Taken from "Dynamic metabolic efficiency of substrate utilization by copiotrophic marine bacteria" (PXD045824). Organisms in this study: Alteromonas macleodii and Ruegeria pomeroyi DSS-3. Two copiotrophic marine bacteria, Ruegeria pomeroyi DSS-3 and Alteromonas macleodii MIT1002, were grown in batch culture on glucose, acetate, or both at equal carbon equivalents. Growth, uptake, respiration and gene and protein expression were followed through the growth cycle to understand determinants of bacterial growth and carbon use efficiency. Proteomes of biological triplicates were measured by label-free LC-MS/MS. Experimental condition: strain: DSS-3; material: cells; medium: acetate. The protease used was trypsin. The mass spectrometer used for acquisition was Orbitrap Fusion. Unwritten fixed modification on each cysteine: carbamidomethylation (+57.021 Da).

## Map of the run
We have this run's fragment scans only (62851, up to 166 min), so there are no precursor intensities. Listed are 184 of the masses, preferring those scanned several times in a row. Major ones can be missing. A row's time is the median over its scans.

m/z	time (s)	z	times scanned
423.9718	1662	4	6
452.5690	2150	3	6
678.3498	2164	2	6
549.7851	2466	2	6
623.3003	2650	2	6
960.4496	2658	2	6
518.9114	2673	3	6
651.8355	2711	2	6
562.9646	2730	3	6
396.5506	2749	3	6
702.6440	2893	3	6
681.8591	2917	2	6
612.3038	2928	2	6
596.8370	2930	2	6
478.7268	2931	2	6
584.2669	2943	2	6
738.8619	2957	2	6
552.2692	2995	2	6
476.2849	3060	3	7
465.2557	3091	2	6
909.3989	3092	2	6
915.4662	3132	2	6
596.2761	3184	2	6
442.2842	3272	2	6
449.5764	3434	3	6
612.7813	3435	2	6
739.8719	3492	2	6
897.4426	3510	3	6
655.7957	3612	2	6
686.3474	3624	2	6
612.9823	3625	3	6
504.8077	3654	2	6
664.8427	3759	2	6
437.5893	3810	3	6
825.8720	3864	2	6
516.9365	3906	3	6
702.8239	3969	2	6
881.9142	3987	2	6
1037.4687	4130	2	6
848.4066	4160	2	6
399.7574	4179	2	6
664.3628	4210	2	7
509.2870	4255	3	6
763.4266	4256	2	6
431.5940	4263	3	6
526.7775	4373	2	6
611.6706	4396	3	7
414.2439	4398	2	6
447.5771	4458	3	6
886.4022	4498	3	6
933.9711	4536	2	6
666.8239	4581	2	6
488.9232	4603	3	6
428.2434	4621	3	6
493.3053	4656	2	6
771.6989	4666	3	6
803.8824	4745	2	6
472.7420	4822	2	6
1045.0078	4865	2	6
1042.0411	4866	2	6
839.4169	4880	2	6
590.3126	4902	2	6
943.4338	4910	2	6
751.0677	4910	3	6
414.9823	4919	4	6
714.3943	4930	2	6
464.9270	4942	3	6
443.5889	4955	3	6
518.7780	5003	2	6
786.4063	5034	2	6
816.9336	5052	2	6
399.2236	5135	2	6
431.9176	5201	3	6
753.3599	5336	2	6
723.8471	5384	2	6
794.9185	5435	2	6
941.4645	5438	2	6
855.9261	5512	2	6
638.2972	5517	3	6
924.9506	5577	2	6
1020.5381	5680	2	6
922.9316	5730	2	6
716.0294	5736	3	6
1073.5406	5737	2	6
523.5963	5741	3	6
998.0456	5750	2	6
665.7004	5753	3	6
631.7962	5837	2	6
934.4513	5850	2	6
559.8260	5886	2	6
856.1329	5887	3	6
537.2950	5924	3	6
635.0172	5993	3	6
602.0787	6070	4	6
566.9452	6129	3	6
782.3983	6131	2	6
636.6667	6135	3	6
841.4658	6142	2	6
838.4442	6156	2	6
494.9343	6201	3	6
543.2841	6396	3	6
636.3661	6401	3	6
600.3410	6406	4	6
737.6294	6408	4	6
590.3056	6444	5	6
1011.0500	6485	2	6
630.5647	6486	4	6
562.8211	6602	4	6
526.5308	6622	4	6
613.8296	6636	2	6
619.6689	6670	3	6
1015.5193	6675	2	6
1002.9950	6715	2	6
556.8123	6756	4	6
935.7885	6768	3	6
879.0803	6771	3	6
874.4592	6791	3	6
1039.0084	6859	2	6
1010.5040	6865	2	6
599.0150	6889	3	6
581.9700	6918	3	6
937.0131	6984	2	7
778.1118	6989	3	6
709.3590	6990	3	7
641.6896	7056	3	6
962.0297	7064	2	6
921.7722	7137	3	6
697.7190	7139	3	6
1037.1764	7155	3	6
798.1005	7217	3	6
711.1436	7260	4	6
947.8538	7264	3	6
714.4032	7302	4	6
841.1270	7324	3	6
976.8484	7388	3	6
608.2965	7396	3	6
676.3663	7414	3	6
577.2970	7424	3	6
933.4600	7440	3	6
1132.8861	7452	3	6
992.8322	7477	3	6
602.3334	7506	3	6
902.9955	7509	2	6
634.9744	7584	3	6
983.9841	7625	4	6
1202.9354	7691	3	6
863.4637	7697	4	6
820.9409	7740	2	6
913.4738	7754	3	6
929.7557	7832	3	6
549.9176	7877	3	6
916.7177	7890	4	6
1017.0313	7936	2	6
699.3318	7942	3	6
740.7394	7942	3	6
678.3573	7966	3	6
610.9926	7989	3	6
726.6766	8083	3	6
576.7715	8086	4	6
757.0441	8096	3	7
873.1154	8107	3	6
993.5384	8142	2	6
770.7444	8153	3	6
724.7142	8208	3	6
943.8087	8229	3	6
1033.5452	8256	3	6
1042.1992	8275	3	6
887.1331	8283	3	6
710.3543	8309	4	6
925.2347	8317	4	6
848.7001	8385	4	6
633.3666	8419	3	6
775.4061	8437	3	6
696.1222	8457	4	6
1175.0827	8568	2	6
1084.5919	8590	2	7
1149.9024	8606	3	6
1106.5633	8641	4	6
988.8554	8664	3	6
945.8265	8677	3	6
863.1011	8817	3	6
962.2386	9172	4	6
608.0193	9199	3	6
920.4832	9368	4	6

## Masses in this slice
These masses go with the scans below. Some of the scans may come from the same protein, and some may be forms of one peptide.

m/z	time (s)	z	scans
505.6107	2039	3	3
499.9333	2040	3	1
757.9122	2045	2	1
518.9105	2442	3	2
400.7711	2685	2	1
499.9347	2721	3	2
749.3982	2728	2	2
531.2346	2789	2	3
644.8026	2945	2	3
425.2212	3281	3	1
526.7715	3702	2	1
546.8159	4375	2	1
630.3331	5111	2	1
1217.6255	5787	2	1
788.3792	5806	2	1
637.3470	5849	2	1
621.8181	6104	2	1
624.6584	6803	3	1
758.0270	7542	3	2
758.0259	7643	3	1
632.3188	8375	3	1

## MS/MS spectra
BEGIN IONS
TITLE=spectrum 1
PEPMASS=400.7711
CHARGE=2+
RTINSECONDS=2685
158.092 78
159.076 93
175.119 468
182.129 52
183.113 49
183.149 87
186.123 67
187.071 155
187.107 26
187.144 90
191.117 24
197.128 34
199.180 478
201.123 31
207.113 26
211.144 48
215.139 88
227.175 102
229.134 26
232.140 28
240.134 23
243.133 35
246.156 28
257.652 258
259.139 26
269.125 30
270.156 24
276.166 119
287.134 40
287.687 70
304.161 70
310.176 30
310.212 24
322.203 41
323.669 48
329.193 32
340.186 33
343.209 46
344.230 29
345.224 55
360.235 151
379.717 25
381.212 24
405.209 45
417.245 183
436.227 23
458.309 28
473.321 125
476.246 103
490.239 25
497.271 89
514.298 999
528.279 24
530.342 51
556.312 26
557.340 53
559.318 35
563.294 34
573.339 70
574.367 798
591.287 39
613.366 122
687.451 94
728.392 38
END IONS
Proposed peptide: LITLGKR
Probability: 98%
Assigned peaks:
mz,ion
158.092,y1-NH3
175.119,y1
199.180,a2
227.175,b2
287.687,y5++
310.212,b3-H2O
343.209,y3-NH3
344.230,y6++
360.235,y3
473.321,y4
557.340,y5-NH3
574.367,y5
687.451,y6
Likely also present: ADVPLER [z=2] - b2 187.071, y2 304.161, y3 417.245, y4 514.298, y5 613.366, y6 728.392

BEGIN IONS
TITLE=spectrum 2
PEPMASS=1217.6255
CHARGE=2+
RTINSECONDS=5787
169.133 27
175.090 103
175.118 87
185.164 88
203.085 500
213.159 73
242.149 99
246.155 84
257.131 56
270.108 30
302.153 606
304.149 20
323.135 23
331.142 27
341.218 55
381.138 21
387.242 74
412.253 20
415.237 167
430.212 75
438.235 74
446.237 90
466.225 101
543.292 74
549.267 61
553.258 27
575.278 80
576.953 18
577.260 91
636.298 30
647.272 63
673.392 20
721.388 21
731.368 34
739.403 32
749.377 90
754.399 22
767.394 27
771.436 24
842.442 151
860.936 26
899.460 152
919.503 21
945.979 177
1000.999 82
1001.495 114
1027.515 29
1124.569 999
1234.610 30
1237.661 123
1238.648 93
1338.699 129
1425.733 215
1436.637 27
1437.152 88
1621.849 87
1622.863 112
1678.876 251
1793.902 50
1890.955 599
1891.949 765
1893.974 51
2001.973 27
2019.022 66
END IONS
Proposed peptide: AMVIQPDGPVSTLPQGPGIEAEAR as its M+1 isotope
Probability: 99%
Assigned peaks:
mz,ion
175.090,a2
175.118,y1
185.164,VI-CO internal
203.085,b2
213.159,VI internal
242.149,IQ internal
246.155,y2
270.108,PDG internal
302.153,b3
341.218,VIQ internal
387.242,a4
415.237,b4
446.237,y4
543.292,b5
553.258,PDGPVS internal
575.278,y5
842.442,y8
899.460,y9
945.979,y19++
1000.999,y20-H2O++
1001.495,y20-NH3++
1027.515,y10
1124.569,y11
1237.661,y12
1338.699,y13
1425.733,y14
1621.849,y16
1622.863,y16 iso1
1678.876,y17
1793.902,y18
1890.955,y19
1891.949,y19 iso1
2001.973,y20-NH3
2019.022,y20

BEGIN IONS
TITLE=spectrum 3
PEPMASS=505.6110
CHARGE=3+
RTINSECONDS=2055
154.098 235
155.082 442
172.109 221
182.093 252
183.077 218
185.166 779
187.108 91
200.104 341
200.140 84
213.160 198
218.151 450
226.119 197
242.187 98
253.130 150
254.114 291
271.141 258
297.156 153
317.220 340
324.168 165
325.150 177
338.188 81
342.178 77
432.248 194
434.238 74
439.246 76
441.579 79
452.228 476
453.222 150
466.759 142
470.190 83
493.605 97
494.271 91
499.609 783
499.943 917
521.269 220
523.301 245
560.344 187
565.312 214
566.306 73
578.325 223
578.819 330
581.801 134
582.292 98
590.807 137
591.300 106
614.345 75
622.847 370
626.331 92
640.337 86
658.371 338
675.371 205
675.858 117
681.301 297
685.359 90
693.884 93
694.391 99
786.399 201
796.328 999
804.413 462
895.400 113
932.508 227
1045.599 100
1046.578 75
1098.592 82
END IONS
Proposed peptide: QAAAQLKEDKDVAK
Probability: 99%
Assigned peaks:
mz,ion
172.109,a2
182.093,b2-H2O
183.077,b2-NH3
200.104,b2
200.140,y2-H2O
218.151,y2
242.187,LK internal
253.130,b3-H2O
254.114,b3-NH3
271.141,b3
317.220,y3
324.168,b4-H2O
325.150,b4-NH3
338.188,y6++
342.178,b4
432.248,y4
439.246,y12+++
452.228,b5-H2O
466.759,y8++
499.609,precursor-H2O+++
499.943,precursor-NH3+++
523.301,y9++
560.344,y5
565.312,b6-H2O
578.325,y10-H2O++
578.819,y10-NH3++
590.807,b11-H2O++
591.300,b11-NH3++
622.847,y11++
640.337,b12-H2O++
658.371,y12++
675.371,y6
675.858,b13-H2O++
693.884,y13++
694.391,b7-NH3
786.399,y7-H2O
804.413,y7
932.508,y8
1045.599,y9

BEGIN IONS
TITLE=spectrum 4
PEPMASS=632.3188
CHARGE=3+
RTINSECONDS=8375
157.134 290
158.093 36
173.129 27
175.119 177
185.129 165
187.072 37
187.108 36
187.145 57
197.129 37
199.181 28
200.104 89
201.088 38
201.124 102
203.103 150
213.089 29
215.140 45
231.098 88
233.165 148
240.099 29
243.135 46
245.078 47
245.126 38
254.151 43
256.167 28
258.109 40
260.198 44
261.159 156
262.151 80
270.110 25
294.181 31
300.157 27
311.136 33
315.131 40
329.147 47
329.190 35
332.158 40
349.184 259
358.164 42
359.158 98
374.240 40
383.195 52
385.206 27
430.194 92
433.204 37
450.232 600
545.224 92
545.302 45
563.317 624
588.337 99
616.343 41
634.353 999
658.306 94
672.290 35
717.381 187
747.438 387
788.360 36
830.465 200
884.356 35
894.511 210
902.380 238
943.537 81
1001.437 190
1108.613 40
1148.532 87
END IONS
Proposed peptide: TEQADLEDVFLALTSSR
Probability: 99%
Assigned peaks:
mz,ion
157.134,LA-CO internal
158.093,y1-NH3
175.119,y1
185.129,LA internal
187.072,AD internal
187.145,LT-CO internal
197.129,LT-H2O internal
200.104,QA internal
203.103,a2
213.089,b2-H2O
215.140,LT internal
231.098,b2
233.165,FL-CO internal
240.099,EQ-H2O internal
243.135,LE internal
245.078,ED internal
245.126,y2-NH3
258.109,EQ internal
261.159,FL internal
262.151,y2
300.157,ADL internal
311.136,EQA-H2O internal
315.131,QAD internal
329.147,EQA internal
332.158,y3-NH3
349.184,y3
358.164,DLE internal
359.158,b3
430.194,b4
433.204,y4-NH3
450.232,y4
545.224,b5
545.302,y5-H2O
563.317,y5
616.343,y6-H2O
634.353,y6
658.306,b6
747.438,y7
894.511,y8
902.380,b8
1001.437,b9
1108.613,y10

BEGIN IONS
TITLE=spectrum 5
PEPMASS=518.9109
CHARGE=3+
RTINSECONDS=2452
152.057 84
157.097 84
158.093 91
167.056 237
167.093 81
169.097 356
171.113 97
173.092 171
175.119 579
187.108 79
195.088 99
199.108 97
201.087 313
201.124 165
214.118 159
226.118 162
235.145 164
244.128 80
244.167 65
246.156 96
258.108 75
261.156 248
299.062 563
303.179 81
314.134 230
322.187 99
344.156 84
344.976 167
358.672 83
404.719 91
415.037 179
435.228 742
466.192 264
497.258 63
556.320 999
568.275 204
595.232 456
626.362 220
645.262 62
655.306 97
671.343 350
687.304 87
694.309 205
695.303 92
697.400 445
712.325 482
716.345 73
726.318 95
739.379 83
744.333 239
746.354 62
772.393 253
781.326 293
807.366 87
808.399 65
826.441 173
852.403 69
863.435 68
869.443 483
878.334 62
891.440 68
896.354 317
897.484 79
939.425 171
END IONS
Proposed peptide: VYGHTDAVGSSGYNK
Probability: 90%
Assigned peaks:
mz,ion
235.145,a2
244.128,y2-NH3
261.156,y2
568.275,y5
655.306,y6
695.303,y7-NH3
712.325,y7
726.318,b7-H2O
744.333,b7

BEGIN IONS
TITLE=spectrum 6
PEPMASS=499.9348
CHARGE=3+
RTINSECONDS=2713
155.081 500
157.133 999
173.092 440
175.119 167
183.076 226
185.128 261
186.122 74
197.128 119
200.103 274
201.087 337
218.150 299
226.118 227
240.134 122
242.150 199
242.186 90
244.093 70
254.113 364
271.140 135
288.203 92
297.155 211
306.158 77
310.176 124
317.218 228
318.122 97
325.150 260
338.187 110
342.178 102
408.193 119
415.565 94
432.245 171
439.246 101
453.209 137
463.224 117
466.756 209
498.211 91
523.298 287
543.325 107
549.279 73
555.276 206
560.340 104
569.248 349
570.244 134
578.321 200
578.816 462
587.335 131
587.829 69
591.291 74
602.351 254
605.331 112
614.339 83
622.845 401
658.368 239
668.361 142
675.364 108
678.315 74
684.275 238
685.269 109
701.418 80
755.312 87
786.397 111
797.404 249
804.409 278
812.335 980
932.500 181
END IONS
Relative to scan 3, this peptide measures about 17.03 Da lighter. Shared peaks include that scan's y6++, y7, y8, y8++, y9++, y11++, y12++ and y12+++. Moved by the same mass: scan 3's b2 to 183.076, b3 to 254.113, b4 to 325.150.
Proposed peptide: [-17.0265]-QAAAQLKEDKDVAK
Probability: 99%
Assigned peaks:
mz,ion
155.081,a2
183.076,b2
200.103,AQ internal
218.150,y2
226.118,a3
242.186,LK internal
254.113,b3
271.140,AAQ internal
297.155,a4
317.218,y3
325.150,b4
338.187,y6++
342.178,AAAQ internal
415.565,y11+++
432.245,y4
439.246,y12+++
453.209,b5
466.756,y8++
523.298,y9++
560.340,y5
578.321,y10-H2O++
578.816,y10-NH3++
591.291,b11++
614.339,y11-NH3++
622.845,y11++
658.368,y12++
675.364,y6
786.397,y7-H2O
804.409,y7
932.500,y8
Likely also present: AIGADAYCR [z=2] - y1 175.119, b2 185.128, b3 242.150, y3 498.211, y4 569.248, y5 684.275, y6 755.312, y7 812.335

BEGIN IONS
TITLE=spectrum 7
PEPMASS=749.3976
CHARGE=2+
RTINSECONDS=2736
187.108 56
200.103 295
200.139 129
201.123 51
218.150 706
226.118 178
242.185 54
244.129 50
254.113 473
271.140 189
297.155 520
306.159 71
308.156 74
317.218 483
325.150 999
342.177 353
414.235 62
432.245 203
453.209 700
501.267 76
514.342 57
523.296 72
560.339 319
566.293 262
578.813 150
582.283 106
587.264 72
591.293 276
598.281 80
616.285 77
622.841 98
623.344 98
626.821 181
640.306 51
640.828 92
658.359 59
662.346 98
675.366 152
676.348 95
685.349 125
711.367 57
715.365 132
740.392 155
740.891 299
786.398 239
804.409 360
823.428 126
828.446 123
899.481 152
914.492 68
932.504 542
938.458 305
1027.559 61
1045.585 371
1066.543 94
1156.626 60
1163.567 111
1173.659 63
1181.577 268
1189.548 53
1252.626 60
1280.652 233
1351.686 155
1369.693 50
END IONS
The same neutral mass as scan 6, in a different charge state and at about the same time. Recurring here: that scan's y4, y5, y6, y7, y8, y9++, y11++ and y12++.
Proposed peptide: [-17.0265]-QAAAQLKEDKDVAK
Probability: 99%
Assigned peaks:
mz,ion
200.103,AQ internal
200.139,y2-H2O
201.123,y2-NH3
218.150,y2
226.118,a3
242.185,LK internal
244.129,DK internal
254.113,b3
271.140,AAQ internal
297.155,a4
317.218,y3
325.150,b4
342.177,AAAQ internal
414.235,y4-H2O
432.245,y4
453.209,b5
501.267,KEDK internal
523.296,y9++
560.339,y5
566.293,b6
578.813,y10-NH3++
582.283,b11-H2O++
591.293,b11++
622.841,y11++
623.344,y11++ iso1
640.828,b12++
658.359,y12++
675.366,y6
676.348,b13++
740.392,precursor-H2O++
740.891,precursor-NH3++
786.398,y7-H2O
804.409,y7
823.428,b8
914.492,y8-H2O
932.504,y8
938.458,b9
1045.585,y9
1066.543,b10
1156.626,y10-NH3
1163.567,b11-H2O
1181.577,b11
1280.652,b12
1351.686,b13

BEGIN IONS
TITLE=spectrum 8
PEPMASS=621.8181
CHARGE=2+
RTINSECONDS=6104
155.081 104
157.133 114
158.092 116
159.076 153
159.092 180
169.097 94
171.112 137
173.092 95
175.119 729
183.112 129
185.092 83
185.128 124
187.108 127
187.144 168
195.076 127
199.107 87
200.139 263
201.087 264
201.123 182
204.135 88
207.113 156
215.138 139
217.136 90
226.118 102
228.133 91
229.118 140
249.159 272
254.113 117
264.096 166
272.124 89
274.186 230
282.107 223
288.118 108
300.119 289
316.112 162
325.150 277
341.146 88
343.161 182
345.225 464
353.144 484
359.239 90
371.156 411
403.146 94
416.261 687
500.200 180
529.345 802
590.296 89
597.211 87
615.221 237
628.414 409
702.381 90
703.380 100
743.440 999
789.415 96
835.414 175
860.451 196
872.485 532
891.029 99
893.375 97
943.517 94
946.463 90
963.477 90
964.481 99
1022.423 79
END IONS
Proposed peptide: [-17.0265]-QTSAEDVLAAVR
Probability: 99%
Assigned peaks:
mz,ion
157.133,LA-CO internal
158.092,y1-NH3
159.076,SA internal
171.112,AV internal
173.092,AE-CO internal
175.119,y1
185.092,a2
185.128,LA internal
195.076,b2-H2O
201.087,AE internal
272.124,a3
274.186,y2
282.107,b3-H2O
288.118,SAE internal
300.119,b3
316.112,AED internal
343.161,a4
345.225,y3
353.144,b4-H2O
371.156,b4
403.146,SAED internal
416.261,y4
500.200,b5
529.345,y5
597.211,b6-H2O
615.221,b6
628.414,y6
743.440,y7
872.485,y8
943.517,y9

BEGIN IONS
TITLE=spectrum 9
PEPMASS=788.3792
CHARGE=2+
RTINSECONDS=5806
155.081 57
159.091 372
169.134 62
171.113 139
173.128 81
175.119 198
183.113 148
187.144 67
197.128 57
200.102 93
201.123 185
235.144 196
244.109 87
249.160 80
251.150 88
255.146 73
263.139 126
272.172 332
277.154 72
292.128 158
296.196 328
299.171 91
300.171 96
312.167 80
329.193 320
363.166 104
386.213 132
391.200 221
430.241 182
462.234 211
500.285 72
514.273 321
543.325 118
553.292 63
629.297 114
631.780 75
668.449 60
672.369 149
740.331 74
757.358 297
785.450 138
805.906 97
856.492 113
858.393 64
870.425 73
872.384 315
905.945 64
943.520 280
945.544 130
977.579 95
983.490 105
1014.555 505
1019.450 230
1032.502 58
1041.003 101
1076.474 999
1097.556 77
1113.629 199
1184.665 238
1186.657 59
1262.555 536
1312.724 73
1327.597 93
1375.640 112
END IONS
Proposed peptide: VTIWGFDQDQNPR
Probability: 99%
Assigned peaks:
mz,ion
159.091,imm(W)
173.128,a2
175.119,y1
183.113,b2-H2O
201.123,b2
244.109,WG internal
255.146,y2-NH3
272.172,y2
296.196,b3-H2O
300.171,IW internal
386.213,y3
500.285,b4
514.273,y4
629.297,y5
631.780,y10++
740.331,y6-NH3
757.358,y6
872.384,y7
1019.450,y8
1076.474,y9
1262.555,y10
1375.640,y11

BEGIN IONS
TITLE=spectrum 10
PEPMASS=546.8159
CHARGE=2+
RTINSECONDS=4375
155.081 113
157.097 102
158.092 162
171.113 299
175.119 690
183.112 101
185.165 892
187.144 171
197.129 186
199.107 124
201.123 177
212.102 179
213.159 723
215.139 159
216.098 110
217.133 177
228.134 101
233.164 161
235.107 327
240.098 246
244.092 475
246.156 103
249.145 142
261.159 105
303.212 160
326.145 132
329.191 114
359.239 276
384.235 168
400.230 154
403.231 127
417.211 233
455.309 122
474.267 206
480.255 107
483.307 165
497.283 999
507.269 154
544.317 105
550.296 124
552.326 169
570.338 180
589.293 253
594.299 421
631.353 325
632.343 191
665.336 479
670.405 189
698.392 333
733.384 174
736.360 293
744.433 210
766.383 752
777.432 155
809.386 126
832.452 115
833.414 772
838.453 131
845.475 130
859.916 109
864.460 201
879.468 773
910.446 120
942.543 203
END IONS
Proposed peptide: no peptide assigned

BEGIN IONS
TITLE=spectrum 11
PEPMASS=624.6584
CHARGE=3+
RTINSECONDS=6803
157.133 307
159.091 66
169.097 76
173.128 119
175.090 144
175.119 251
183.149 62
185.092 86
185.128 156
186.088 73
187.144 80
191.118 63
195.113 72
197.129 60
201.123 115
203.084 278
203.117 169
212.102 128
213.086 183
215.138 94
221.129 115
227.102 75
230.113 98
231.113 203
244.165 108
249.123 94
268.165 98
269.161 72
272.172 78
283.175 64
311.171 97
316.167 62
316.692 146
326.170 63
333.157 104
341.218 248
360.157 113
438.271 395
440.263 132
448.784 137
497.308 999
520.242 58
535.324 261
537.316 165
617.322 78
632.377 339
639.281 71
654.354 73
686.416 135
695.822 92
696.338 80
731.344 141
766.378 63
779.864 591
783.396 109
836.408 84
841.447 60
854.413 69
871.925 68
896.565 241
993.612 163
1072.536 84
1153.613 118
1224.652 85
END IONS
Proposed peptide: GATVTFEGDITFPPPPPK as its M+1 isotope
Probability: 90%
Assigned peaks:
mz,ion
212.102,b3-H2O
230.113,b3
244.165,y2
268.165,y5++
311.171,b4-H2O
316.692,y6++
341.218,y3
438.271,y4
535.324,y5
632.377,y6

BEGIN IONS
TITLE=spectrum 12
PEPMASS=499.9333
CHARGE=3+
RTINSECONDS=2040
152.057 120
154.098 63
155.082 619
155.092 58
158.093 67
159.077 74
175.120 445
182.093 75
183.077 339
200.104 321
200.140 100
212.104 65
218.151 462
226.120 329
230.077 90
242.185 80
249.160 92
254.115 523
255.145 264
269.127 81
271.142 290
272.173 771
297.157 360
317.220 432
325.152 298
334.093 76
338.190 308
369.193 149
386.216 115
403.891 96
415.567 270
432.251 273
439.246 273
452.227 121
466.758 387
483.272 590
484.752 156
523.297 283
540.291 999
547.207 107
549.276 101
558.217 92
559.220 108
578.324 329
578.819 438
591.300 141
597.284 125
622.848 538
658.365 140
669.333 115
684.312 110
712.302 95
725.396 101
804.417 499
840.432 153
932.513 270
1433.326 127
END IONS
Same neutral mass as scan 7, in a different charge state, but 12 min earlier. Recurring here: that scan's y2, y3, y4, y7, y8, y9++, y11++ and y12++.
Proposed peptide: [-17.0265]-QAAAQLKEDKDVAK
Probability: 99%
Assigned peaks:
mz,ion
155.082,a2
183.077,b2
200.104,AQ internal
200.140,y2-H2O
218.151,y2
226.120,a3
242.185,LK internal
254.115,b3
271.142,AAQ internal
297.157,a4
317.220,y3
325.152,b4
338.190,y6++
415.567,y11+++
432.251,y4
439.246,y12+++
466.758,y8++
523.297,y9++
549.276,b6-NH3
578.324,y10-H2O++
578.819,y10-NH3++
591.300,b11++
622.848,y11++
658.365,y12++
804.417,y7
932.513,y8

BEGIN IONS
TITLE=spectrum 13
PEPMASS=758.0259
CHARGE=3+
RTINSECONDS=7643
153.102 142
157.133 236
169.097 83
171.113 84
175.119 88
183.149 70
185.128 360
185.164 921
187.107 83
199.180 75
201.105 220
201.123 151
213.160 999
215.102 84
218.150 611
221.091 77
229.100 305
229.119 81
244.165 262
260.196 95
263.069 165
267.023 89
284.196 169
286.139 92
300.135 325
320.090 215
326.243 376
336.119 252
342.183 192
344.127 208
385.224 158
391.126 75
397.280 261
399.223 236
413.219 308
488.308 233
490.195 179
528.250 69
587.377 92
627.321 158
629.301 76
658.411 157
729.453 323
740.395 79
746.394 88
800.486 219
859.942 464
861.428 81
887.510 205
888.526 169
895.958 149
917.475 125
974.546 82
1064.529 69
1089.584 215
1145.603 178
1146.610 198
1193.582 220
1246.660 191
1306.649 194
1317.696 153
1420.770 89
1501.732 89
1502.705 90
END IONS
Proposed peptide: YGDM[+15.9949]APMAIIEFVDRDVDAK
Probability: 90%
Assigned peaks:
mz,ion
201.123,y2-NH3
218.150,y2
221.091,b2
336.119,b3
490.195,b5-CH4SO
859.942,y15++
917.475,y8
1064.529,y9
1193.582,y10
1306.649,y11
Likely also present: LVIAVDPMLATGNSSAAAVDLLK [z=3] - b2 213.160, y2 260.196, b3 326.243, b4 397.280, y4 488.308, y5 587.377, y6 658.411, y7 729.453, y8 800.486, y10 974.546, y13 1246.660, y14 1317.696

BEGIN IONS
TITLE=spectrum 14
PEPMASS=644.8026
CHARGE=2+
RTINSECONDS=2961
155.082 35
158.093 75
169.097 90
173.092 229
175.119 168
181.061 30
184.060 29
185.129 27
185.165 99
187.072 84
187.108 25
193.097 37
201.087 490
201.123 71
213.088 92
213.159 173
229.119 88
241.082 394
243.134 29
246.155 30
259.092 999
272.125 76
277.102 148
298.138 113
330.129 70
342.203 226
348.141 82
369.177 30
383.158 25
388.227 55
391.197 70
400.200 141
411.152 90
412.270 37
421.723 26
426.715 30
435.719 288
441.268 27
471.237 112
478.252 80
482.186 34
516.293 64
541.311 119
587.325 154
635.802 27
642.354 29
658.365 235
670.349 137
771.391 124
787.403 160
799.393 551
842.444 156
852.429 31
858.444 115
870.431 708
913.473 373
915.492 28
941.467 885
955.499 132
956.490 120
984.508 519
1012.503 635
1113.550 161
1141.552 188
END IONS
Proposed peptide: ARLAEEEAAAEE
Probability: 99%
Assigned peaks:
mz,ion
173.092,AE-CO internal
185.129,LA internal
201.087,AE internal
259.092,y2-H2O
272.125,EAA internal
277.102,y2
330.129,y3-H2O
348.141,y3
391.197,b7-H2O++
400.200,b7++
412.270,b4
426.715,b8-H2O++
435.719,b8++
471.237,b9++
541.311,b5
635.802,precursor-H2O++
642.354,a6
670.349,b6
799.393,b7
870.431,b8
913.473,a9
941.467,b9
984.508,a10
1012.503,b10
1113.550,a11
1141.552,b11

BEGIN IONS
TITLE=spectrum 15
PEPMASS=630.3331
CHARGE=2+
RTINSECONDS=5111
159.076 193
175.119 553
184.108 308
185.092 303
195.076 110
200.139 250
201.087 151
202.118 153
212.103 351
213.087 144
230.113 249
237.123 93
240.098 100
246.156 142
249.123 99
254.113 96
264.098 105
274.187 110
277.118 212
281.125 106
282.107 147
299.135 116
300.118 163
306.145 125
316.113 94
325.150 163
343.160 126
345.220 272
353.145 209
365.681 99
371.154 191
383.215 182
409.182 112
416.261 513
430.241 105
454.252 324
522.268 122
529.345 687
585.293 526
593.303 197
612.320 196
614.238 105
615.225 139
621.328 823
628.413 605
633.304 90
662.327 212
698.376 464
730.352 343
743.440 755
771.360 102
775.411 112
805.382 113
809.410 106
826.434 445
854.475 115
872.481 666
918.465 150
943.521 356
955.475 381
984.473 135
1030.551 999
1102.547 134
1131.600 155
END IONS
Against scan 8, the neutral mass is about 17.03 Da heavier. The peaks in common include that scan's y2, y3, y4, y5, y6, y7, y8 and y9.
Proposed peptide: QTSAEDVLAAVR
Probability: 99%
Assigned peaks:
mz,ion
159.076,SA internal
175.119,y1
201.087,AE internal
202.118,a2
212.103,b2-H2O
213.087,b2-NH3
230.113,b2
274.187,y2
299.135,b3-H2O
300.118,b3-NH3
316.113,AED internal
345.220,y3
371.154,b4-NH3
416.261,y4
529.345,y5
614.238,b6-H2O
615.225,b6-NH3
621.328,precursor-H2O++
628.413,y6
743.440,y7
854.475,y8-H2O
872.481,y8
943.521,y9
1030.551,y10
1131.600,y11
Likely also present: AAHEIAPDLLMPAGCPTK [z=3] - b4 409.182, b5 522.268, b6 593.303, y6 633.304, y7 730.352, b8 805.382, b9 918.465

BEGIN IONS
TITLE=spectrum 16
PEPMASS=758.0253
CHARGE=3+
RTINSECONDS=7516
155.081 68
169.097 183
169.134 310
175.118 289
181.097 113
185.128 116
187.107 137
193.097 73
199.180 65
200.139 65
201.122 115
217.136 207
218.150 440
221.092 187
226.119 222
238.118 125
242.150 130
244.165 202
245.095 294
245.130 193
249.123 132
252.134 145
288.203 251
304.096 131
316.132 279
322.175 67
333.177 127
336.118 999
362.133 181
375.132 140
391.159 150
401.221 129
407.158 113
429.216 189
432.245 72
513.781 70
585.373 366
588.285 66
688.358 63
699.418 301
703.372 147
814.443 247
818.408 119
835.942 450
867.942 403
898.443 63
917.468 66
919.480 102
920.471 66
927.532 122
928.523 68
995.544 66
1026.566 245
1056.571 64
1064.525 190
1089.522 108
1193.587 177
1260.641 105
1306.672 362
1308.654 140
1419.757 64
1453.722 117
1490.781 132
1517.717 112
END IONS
Same precursor as scan 13, but 2 min earlier. A modification may sit on another residue here, which would move the fragments between the two sites. Recurring here: scan 13's b2, b3, y2, y8, y9, y10 and y11.
Proposed peptide: YGDMAPM[+15.9949]AIIEFVDRDVDAK
Probability: 98%
Assigned peaks:
mz,ion
193.097,a2
200.139,y2-H2O
201.122,y2-NH3
218.150,y2
221.092,b2
304.096,GDM internal
316.132,APM[+15.9949] internal
333.177,y3
336.118,b3
375.132,GDMA internal
429.216,PM[+15.9949]AI internal
432.245,y4
588.285,y10-H2O++
703.372,y6
818.408,y7
835.942,y15-CH4SO++
867.942,y15++
917.468,y8
1064.525,y9
1193.587,y10
1306.672,y11
1419.757,y12
1490.781,y13

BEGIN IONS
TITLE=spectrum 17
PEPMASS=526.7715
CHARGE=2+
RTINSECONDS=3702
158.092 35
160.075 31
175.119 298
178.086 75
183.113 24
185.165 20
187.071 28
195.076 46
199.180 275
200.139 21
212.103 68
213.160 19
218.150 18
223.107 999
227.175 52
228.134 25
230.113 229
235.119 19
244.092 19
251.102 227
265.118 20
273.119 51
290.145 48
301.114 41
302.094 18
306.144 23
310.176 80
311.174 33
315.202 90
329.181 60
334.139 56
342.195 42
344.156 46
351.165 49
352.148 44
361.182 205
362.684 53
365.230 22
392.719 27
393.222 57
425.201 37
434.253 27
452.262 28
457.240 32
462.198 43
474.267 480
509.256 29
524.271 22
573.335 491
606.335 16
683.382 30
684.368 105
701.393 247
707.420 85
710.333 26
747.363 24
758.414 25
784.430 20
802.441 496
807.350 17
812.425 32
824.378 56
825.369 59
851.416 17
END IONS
Proposed peptide: SYTQVLADR
Probability: 99%
Assigned peaks:
mz,ion
158.092,y1-NH3
175.119,y1
185.165,VL-CO internal
187.071,AD internal
200.139,QV-CO internal
212.103,TQ-H2O internal
213.160,VL internal
223.107,a2
228.134,QV internal
230.113,TQ internal
251.102,b2
265.118,YT internal
273.119,y2-NH3
290.145,y2
311.174,TQV-H2O internal
329.181,TQV internal
334.139,b3-H2O
342.195,y6-H2O++
344.156,y3-NH3
352.148,b3
361.182,y3
392.719,y7-H2O++
457.240,y4-NH3
462.198,b4-H2O
474.267,y4
573.335,y5
683.382,y6-H2O
684.368,y6-NH3
701.393,y6
784.430,y7-H2O
802.441,y7
Likely also present: LLNGEVDYK [z=2] - b2 227.175, y2 310.176, y3 425.201, y4 524.271, y6 710.333, y7 824.378

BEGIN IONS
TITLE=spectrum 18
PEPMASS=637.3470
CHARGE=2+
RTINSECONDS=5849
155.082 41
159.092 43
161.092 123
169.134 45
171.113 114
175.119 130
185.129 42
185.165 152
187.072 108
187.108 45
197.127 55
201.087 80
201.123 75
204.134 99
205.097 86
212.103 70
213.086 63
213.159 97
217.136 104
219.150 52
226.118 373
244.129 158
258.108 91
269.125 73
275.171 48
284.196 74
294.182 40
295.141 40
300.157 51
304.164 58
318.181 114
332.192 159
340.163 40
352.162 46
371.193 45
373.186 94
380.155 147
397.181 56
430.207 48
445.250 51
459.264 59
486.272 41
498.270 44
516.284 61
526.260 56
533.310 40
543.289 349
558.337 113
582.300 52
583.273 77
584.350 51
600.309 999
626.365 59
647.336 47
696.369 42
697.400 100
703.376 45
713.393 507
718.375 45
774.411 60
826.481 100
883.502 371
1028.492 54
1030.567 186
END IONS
Proposed peptide: GSVFGLLGPNGAGK
Probability: 99%
Assigned peaks:
mz,ion
155.082,GP internal
171.113,GL internal
187.108,y2-NH3
204.134,y2
205.097,FG internal
212.103,PN internal
226.118,b3-H2O
244.129,b3
269.125,GPN internal
275.171,y3
284.196,GLL internal
304.164,VFG internal
318.181,FGL internal
332.192,y4
340.163,PNGA internal
373.186,b4-H2O
397.181,PNGAG internal
430.207,b5-H2O
526.260,y6-NH3
543.289,y6
600.309,y7
696.369,y8-NH3
713.393,y8
826.481,y9
883.502,y10
1030.567,y11

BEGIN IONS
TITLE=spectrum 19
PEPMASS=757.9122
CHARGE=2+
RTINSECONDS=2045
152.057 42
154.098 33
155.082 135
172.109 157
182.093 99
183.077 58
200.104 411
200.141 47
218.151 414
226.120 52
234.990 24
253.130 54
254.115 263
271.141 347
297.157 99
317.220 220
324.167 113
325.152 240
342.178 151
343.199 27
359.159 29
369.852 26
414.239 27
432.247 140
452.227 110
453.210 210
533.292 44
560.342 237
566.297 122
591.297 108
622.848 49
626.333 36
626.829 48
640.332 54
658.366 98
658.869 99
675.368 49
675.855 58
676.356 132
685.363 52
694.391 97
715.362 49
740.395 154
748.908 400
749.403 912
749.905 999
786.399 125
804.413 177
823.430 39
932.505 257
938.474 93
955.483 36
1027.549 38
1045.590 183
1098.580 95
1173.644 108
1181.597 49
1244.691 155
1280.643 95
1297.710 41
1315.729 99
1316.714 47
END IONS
The same neutral mass as scan 3, at another charge and at about the same time. Recurring here: scan 3's y4, y5, y6, y7, y8, y9, y11++ and y12++.
Proposed peptide: QAAAQLKEDKDVAK
Probability: 99%
Assigned peaks:
mz,ion
172.109,a2
182.093,b2-H2O
183.077,b2-NH3
200.104,b2
200.141,y2-H2O
218.151,y2
253.130,b3-H2O
254.115,b3-NH3
271.141,b3
317.220,y3
324.167,b4-H2O
325.152,b4-NH3
342.178,b4
343.199,KDV internal
359.159,DKD internal
414.239,y4-H2O
432.247,y4
452.227,b5-H2O
453.210,b5-NH3
533.292,b10-H2O++
560.342,y5
566.297,b6-NH3
591.297,b11-NH3++
622.848,y11++
640.332,b12-H2O++
658.366,y12++
658.869,y12++ iso1
675.368,y6
675.855,b13-H2O++
694.391,b7-NH3
748.908,precursor-H2O++
749.403,precursor-NH3++
749.905,precursor-NH3++ iso1
786.399,y7-H2O
804.413,y7
823.430,b8-NH3
932.505,y8
955.483,b9
1045.590,y9
1173.644,y10
1244.691,y11
1280.643,b12-NH3
1297.710,y12-H2O
1315.729,y12

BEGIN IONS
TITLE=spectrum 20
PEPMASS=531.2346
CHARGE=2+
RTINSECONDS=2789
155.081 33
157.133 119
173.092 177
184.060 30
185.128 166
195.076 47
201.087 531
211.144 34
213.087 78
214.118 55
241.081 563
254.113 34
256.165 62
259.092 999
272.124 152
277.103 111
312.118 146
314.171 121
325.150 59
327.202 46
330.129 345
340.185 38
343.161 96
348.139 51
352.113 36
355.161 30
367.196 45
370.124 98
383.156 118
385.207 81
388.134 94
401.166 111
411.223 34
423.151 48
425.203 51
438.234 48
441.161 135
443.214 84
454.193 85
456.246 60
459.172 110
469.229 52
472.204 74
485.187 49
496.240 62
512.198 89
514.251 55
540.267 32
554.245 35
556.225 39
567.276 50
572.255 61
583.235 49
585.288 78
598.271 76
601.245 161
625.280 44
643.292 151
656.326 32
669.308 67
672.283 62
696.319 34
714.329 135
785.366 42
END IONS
Against scan 14, this peptide measures about 227.14 Da lighter. Recurring here: that scan's y2 and y3. Shifted by that mass: scan 14's b4 to 185.128 (b2 here), b5 to 314.171 (b3 here), b6 to 443.214 (b4 here), b7 to 572.255 (b5 here), b8 to 643.292 (b6 here).
Proposed peptide: LAEEEAAAEE
Probability: 99%
Assigned peaks:
mz,ion
157.133,a2
173.092,AE-CO internal
185.128,b2
201.087,AE internal
214.118,AAA internal
254.113,EAA-H2O internal
259.092,y2-H2O
272.124,EAA internal
277.103,y2
314.171,b3
330.129,y3-H2O
343.161,EAAA internal
348.139,y3
370.124,EEE-H2O internal
388.134,EEE internal
401.166,y4-H2O
425.203,b4-H2O
443.214,b4
459.172,AEEE internal
472.204,y5-H2O
554.245,b5-H2O
572.255,b5
601.245,y6-H2O
625.280,b6-H2O
643.292,b6
696.319,b7-H2O
714.329,b7
785.366,b8

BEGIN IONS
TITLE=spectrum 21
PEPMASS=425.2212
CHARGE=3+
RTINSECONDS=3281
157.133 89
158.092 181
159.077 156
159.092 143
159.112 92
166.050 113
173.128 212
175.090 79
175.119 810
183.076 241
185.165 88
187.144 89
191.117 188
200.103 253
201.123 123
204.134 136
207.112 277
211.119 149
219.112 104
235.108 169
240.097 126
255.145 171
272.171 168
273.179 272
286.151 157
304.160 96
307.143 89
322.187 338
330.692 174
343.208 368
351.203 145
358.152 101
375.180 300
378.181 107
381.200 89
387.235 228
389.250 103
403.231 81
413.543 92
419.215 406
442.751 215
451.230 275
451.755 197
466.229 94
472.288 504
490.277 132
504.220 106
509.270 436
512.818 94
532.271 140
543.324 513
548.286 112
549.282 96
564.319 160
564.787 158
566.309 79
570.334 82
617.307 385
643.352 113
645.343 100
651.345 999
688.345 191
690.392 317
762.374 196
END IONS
Proposed peptide: QQDEIDRLTR
Probability: 99%
Assigned peaks:
mz,ion
158.092,y1-NH3
175.119,y1
240.097,b2-NH3
273.179,y4++
330.692,y5++
387.235,y6++
389.250,y3
419.215,precursor-H2O+++
442.751,y7-H2O++
451.755,y7++
509.270,y8++
564.787,y9-NH3++
643.352,y5-NH3

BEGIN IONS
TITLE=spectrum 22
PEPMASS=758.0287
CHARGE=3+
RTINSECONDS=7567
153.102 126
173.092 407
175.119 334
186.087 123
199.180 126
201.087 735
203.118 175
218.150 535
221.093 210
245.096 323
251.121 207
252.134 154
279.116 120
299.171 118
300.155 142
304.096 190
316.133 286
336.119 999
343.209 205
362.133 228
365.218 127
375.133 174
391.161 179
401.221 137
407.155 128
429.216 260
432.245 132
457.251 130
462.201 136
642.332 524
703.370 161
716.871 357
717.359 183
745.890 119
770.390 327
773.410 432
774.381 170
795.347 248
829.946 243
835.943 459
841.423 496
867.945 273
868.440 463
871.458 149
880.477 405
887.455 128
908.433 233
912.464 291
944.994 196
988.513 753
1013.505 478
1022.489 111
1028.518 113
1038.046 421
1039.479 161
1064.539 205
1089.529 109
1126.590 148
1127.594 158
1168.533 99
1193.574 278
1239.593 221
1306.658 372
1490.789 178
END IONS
The same precursor as scan 13. A modification may sit on another residue here, which would move the fragments between the two sites. The peaks in common include that scan's b2, b3, y2, y9, y10 and y11.
Proposed peptide: YGDMAPM[+15.9949]AIIEFVDRDVDAK
Probability: 95%
Assigned peaks:
mz,ion
218.150,y2
221.093,b2
304.096,GDM internal
316.133,APM[+15.9949] internal
336.119,b3
375.133,GDMA internal
429.216,PM[+15.9949]AI internal
432.245,y4
703.370,y6
745.890,y13++
835.943,y15-CH4SO++
867.945,y15++
868.440,y15++ iso1
1064.539,y9
1193.574,y10
1306.658,y11
1490.789,y13

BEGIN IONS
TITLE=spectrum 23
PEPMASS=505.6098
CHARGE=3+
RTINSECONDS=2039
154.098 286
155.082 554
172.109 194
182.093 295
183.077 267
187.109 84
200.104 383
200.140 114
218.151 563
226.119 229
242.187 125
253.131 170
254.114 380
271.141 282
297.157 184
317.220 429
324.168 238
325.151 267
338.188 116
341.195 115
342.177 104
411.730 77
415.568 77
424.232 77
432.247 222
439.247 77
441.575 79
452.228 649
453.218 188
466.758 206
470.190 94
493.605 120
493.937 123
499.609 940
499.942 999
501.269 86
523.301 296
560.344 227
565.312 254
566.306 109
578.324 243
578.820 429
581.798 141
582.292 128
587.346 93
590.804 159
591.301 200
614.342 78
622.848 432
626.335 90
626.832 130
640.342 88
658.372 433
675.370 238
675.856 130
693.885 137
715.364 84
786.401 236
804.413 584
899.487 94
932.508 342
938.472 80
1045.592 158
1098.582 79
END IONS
The same neutral mass as scan 19, at another charge and at about the same time. The peaks in common include scan 19's y4, y5, y6, y7, y8, y9, y11++ and y12++.
Proposed peptide: QAAAQLKEDKDVAK
Probability: 99%
Assigned peaks:
mz,ion
172.109,a2
182.093,b2-H2O
183.077,b2-NH3
200.104,b2
200.140,y2-H2O
218.151,y2
242.187,LK internal
253.131,b3-H2O
254.114,b3-NH3
271.141,b3
317.220,y3
324.168,b4-H2O
325.151,b4-NH3
338.188,y6++
342.177,b4
411.730,b8-H2O++
415.568,y11+++
432.247,y4
439.247,y12+++
452.228,b5-H2O
466.758,y8++
499.609,precursor-H2O+++
499.942,precursor-NH3+++
501.269,KEDK internal
523.301,y9++
560.344,y5
565.312,b6-H2O
578.324,y10-H2O++
578.820,y10-NH3++
590.804,b11-H2O++
591.301,b11-NH3++
622.848,y11++
640.342,b12-H2O++
658.372,y12++
675.370,y6
675.856,b13-H2O++
693.885,y13++
786.401,y7-H2O
804.413,y7
932.508,y8
1045.592,y9

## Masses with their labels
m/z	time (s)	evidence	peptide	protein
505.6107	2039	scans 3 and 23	QAAAQLKEDKDVAK	rplQ
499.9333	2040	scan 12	[-17.0265]-QAAAQLKEDKDVAK	rplQ
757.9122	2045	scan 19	QAAAQLKEDKDVAK	rplQ
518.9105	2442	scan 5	VYGHTDAVGSSGYNK	OmpA family protein (Q5LNW5)
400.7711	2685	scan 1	LITLGKR	rplQ (or a close relative)
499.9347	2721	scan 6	[-17.0265]-QAAAQLKEDKDVAK	rplQ
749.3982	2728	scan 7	[-17.0265]-QAAAQLKEDKDVAK	rplQ
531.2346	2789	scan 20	LAEEEAAAEE	rplQ
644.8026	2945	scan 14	ARLAEEEAAAEE	rplQ
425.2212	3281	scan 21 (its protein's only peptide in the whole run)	QQDEIDRLTR	SlyX protein, putative (Q5LVN5) (rests on one peptide)
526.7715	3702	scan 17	SYTQVLADR	OmpA family protein (Q5LNW5)
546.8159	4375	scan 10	unlabelled	-
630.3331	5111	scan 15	QTSAEDVLAAVR	ABC transporter, ATP-binding protein (Q5LLS4)
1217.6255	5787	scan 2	AMVIQPDGPVSTLPQGPGIEAEAR as its M+1 isotope	ABC transporter, ATP-binding protein (Q5LLS4)
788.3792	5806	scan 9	VTIWGFDQDQNPR	ABC transporter, ATP-binding protein (Q5LLS4)
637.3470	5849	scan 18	GSVFGLLGPNGAGK	ABC transporter, ATP-binding protein (Q5LLS4)
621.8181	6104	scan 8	[-17.0265]-QTSAEDVLAAVR	ABC transporter, ATP-binding protein (Q5LLS4)
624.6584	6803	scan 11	GATVTFEGDITFPPPPPK as its M+1 isotope	pntA
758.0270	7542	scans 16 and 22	YGDMAPM[+15.9949]AIIEFVDRDVDAK	rplQ
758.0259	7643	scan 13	YGDM[+15.9949]APMAIIEFVDRDVDAK	rplQ
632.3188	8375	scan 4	TEQADLEDVFLALTSSR	ABC transporter, ATP-binding protein (Q5LLS4)

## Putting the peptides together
- Scans 1, 3, 6, 7, 12, 13, 14, 16, 19, 20, 22 and 23: 5 peptides of Large ribosomal subunit protein bL17 (rplQ, Q5LW31). These scans cover residues 51-57, 65-78, 104-123 and 129-140 of its 140 residues. 1 of the peptides could also come from a close relative.
- Scans 2, 4, 8, 9, 15 and 18: 5 peptides of ABC transporter, ATP-binding protein (SPO3847, Q5LLS4). These scans cover residues 37-50, 68-80, 235-258, 271-282 and 293-309 of its 309 residues.
- Scans 5 and 17: 2 peptides of OmpA family protein (SPO3088, Q5LNW5). These scans cover residues 49-57 and 100-114 of its 211 residues.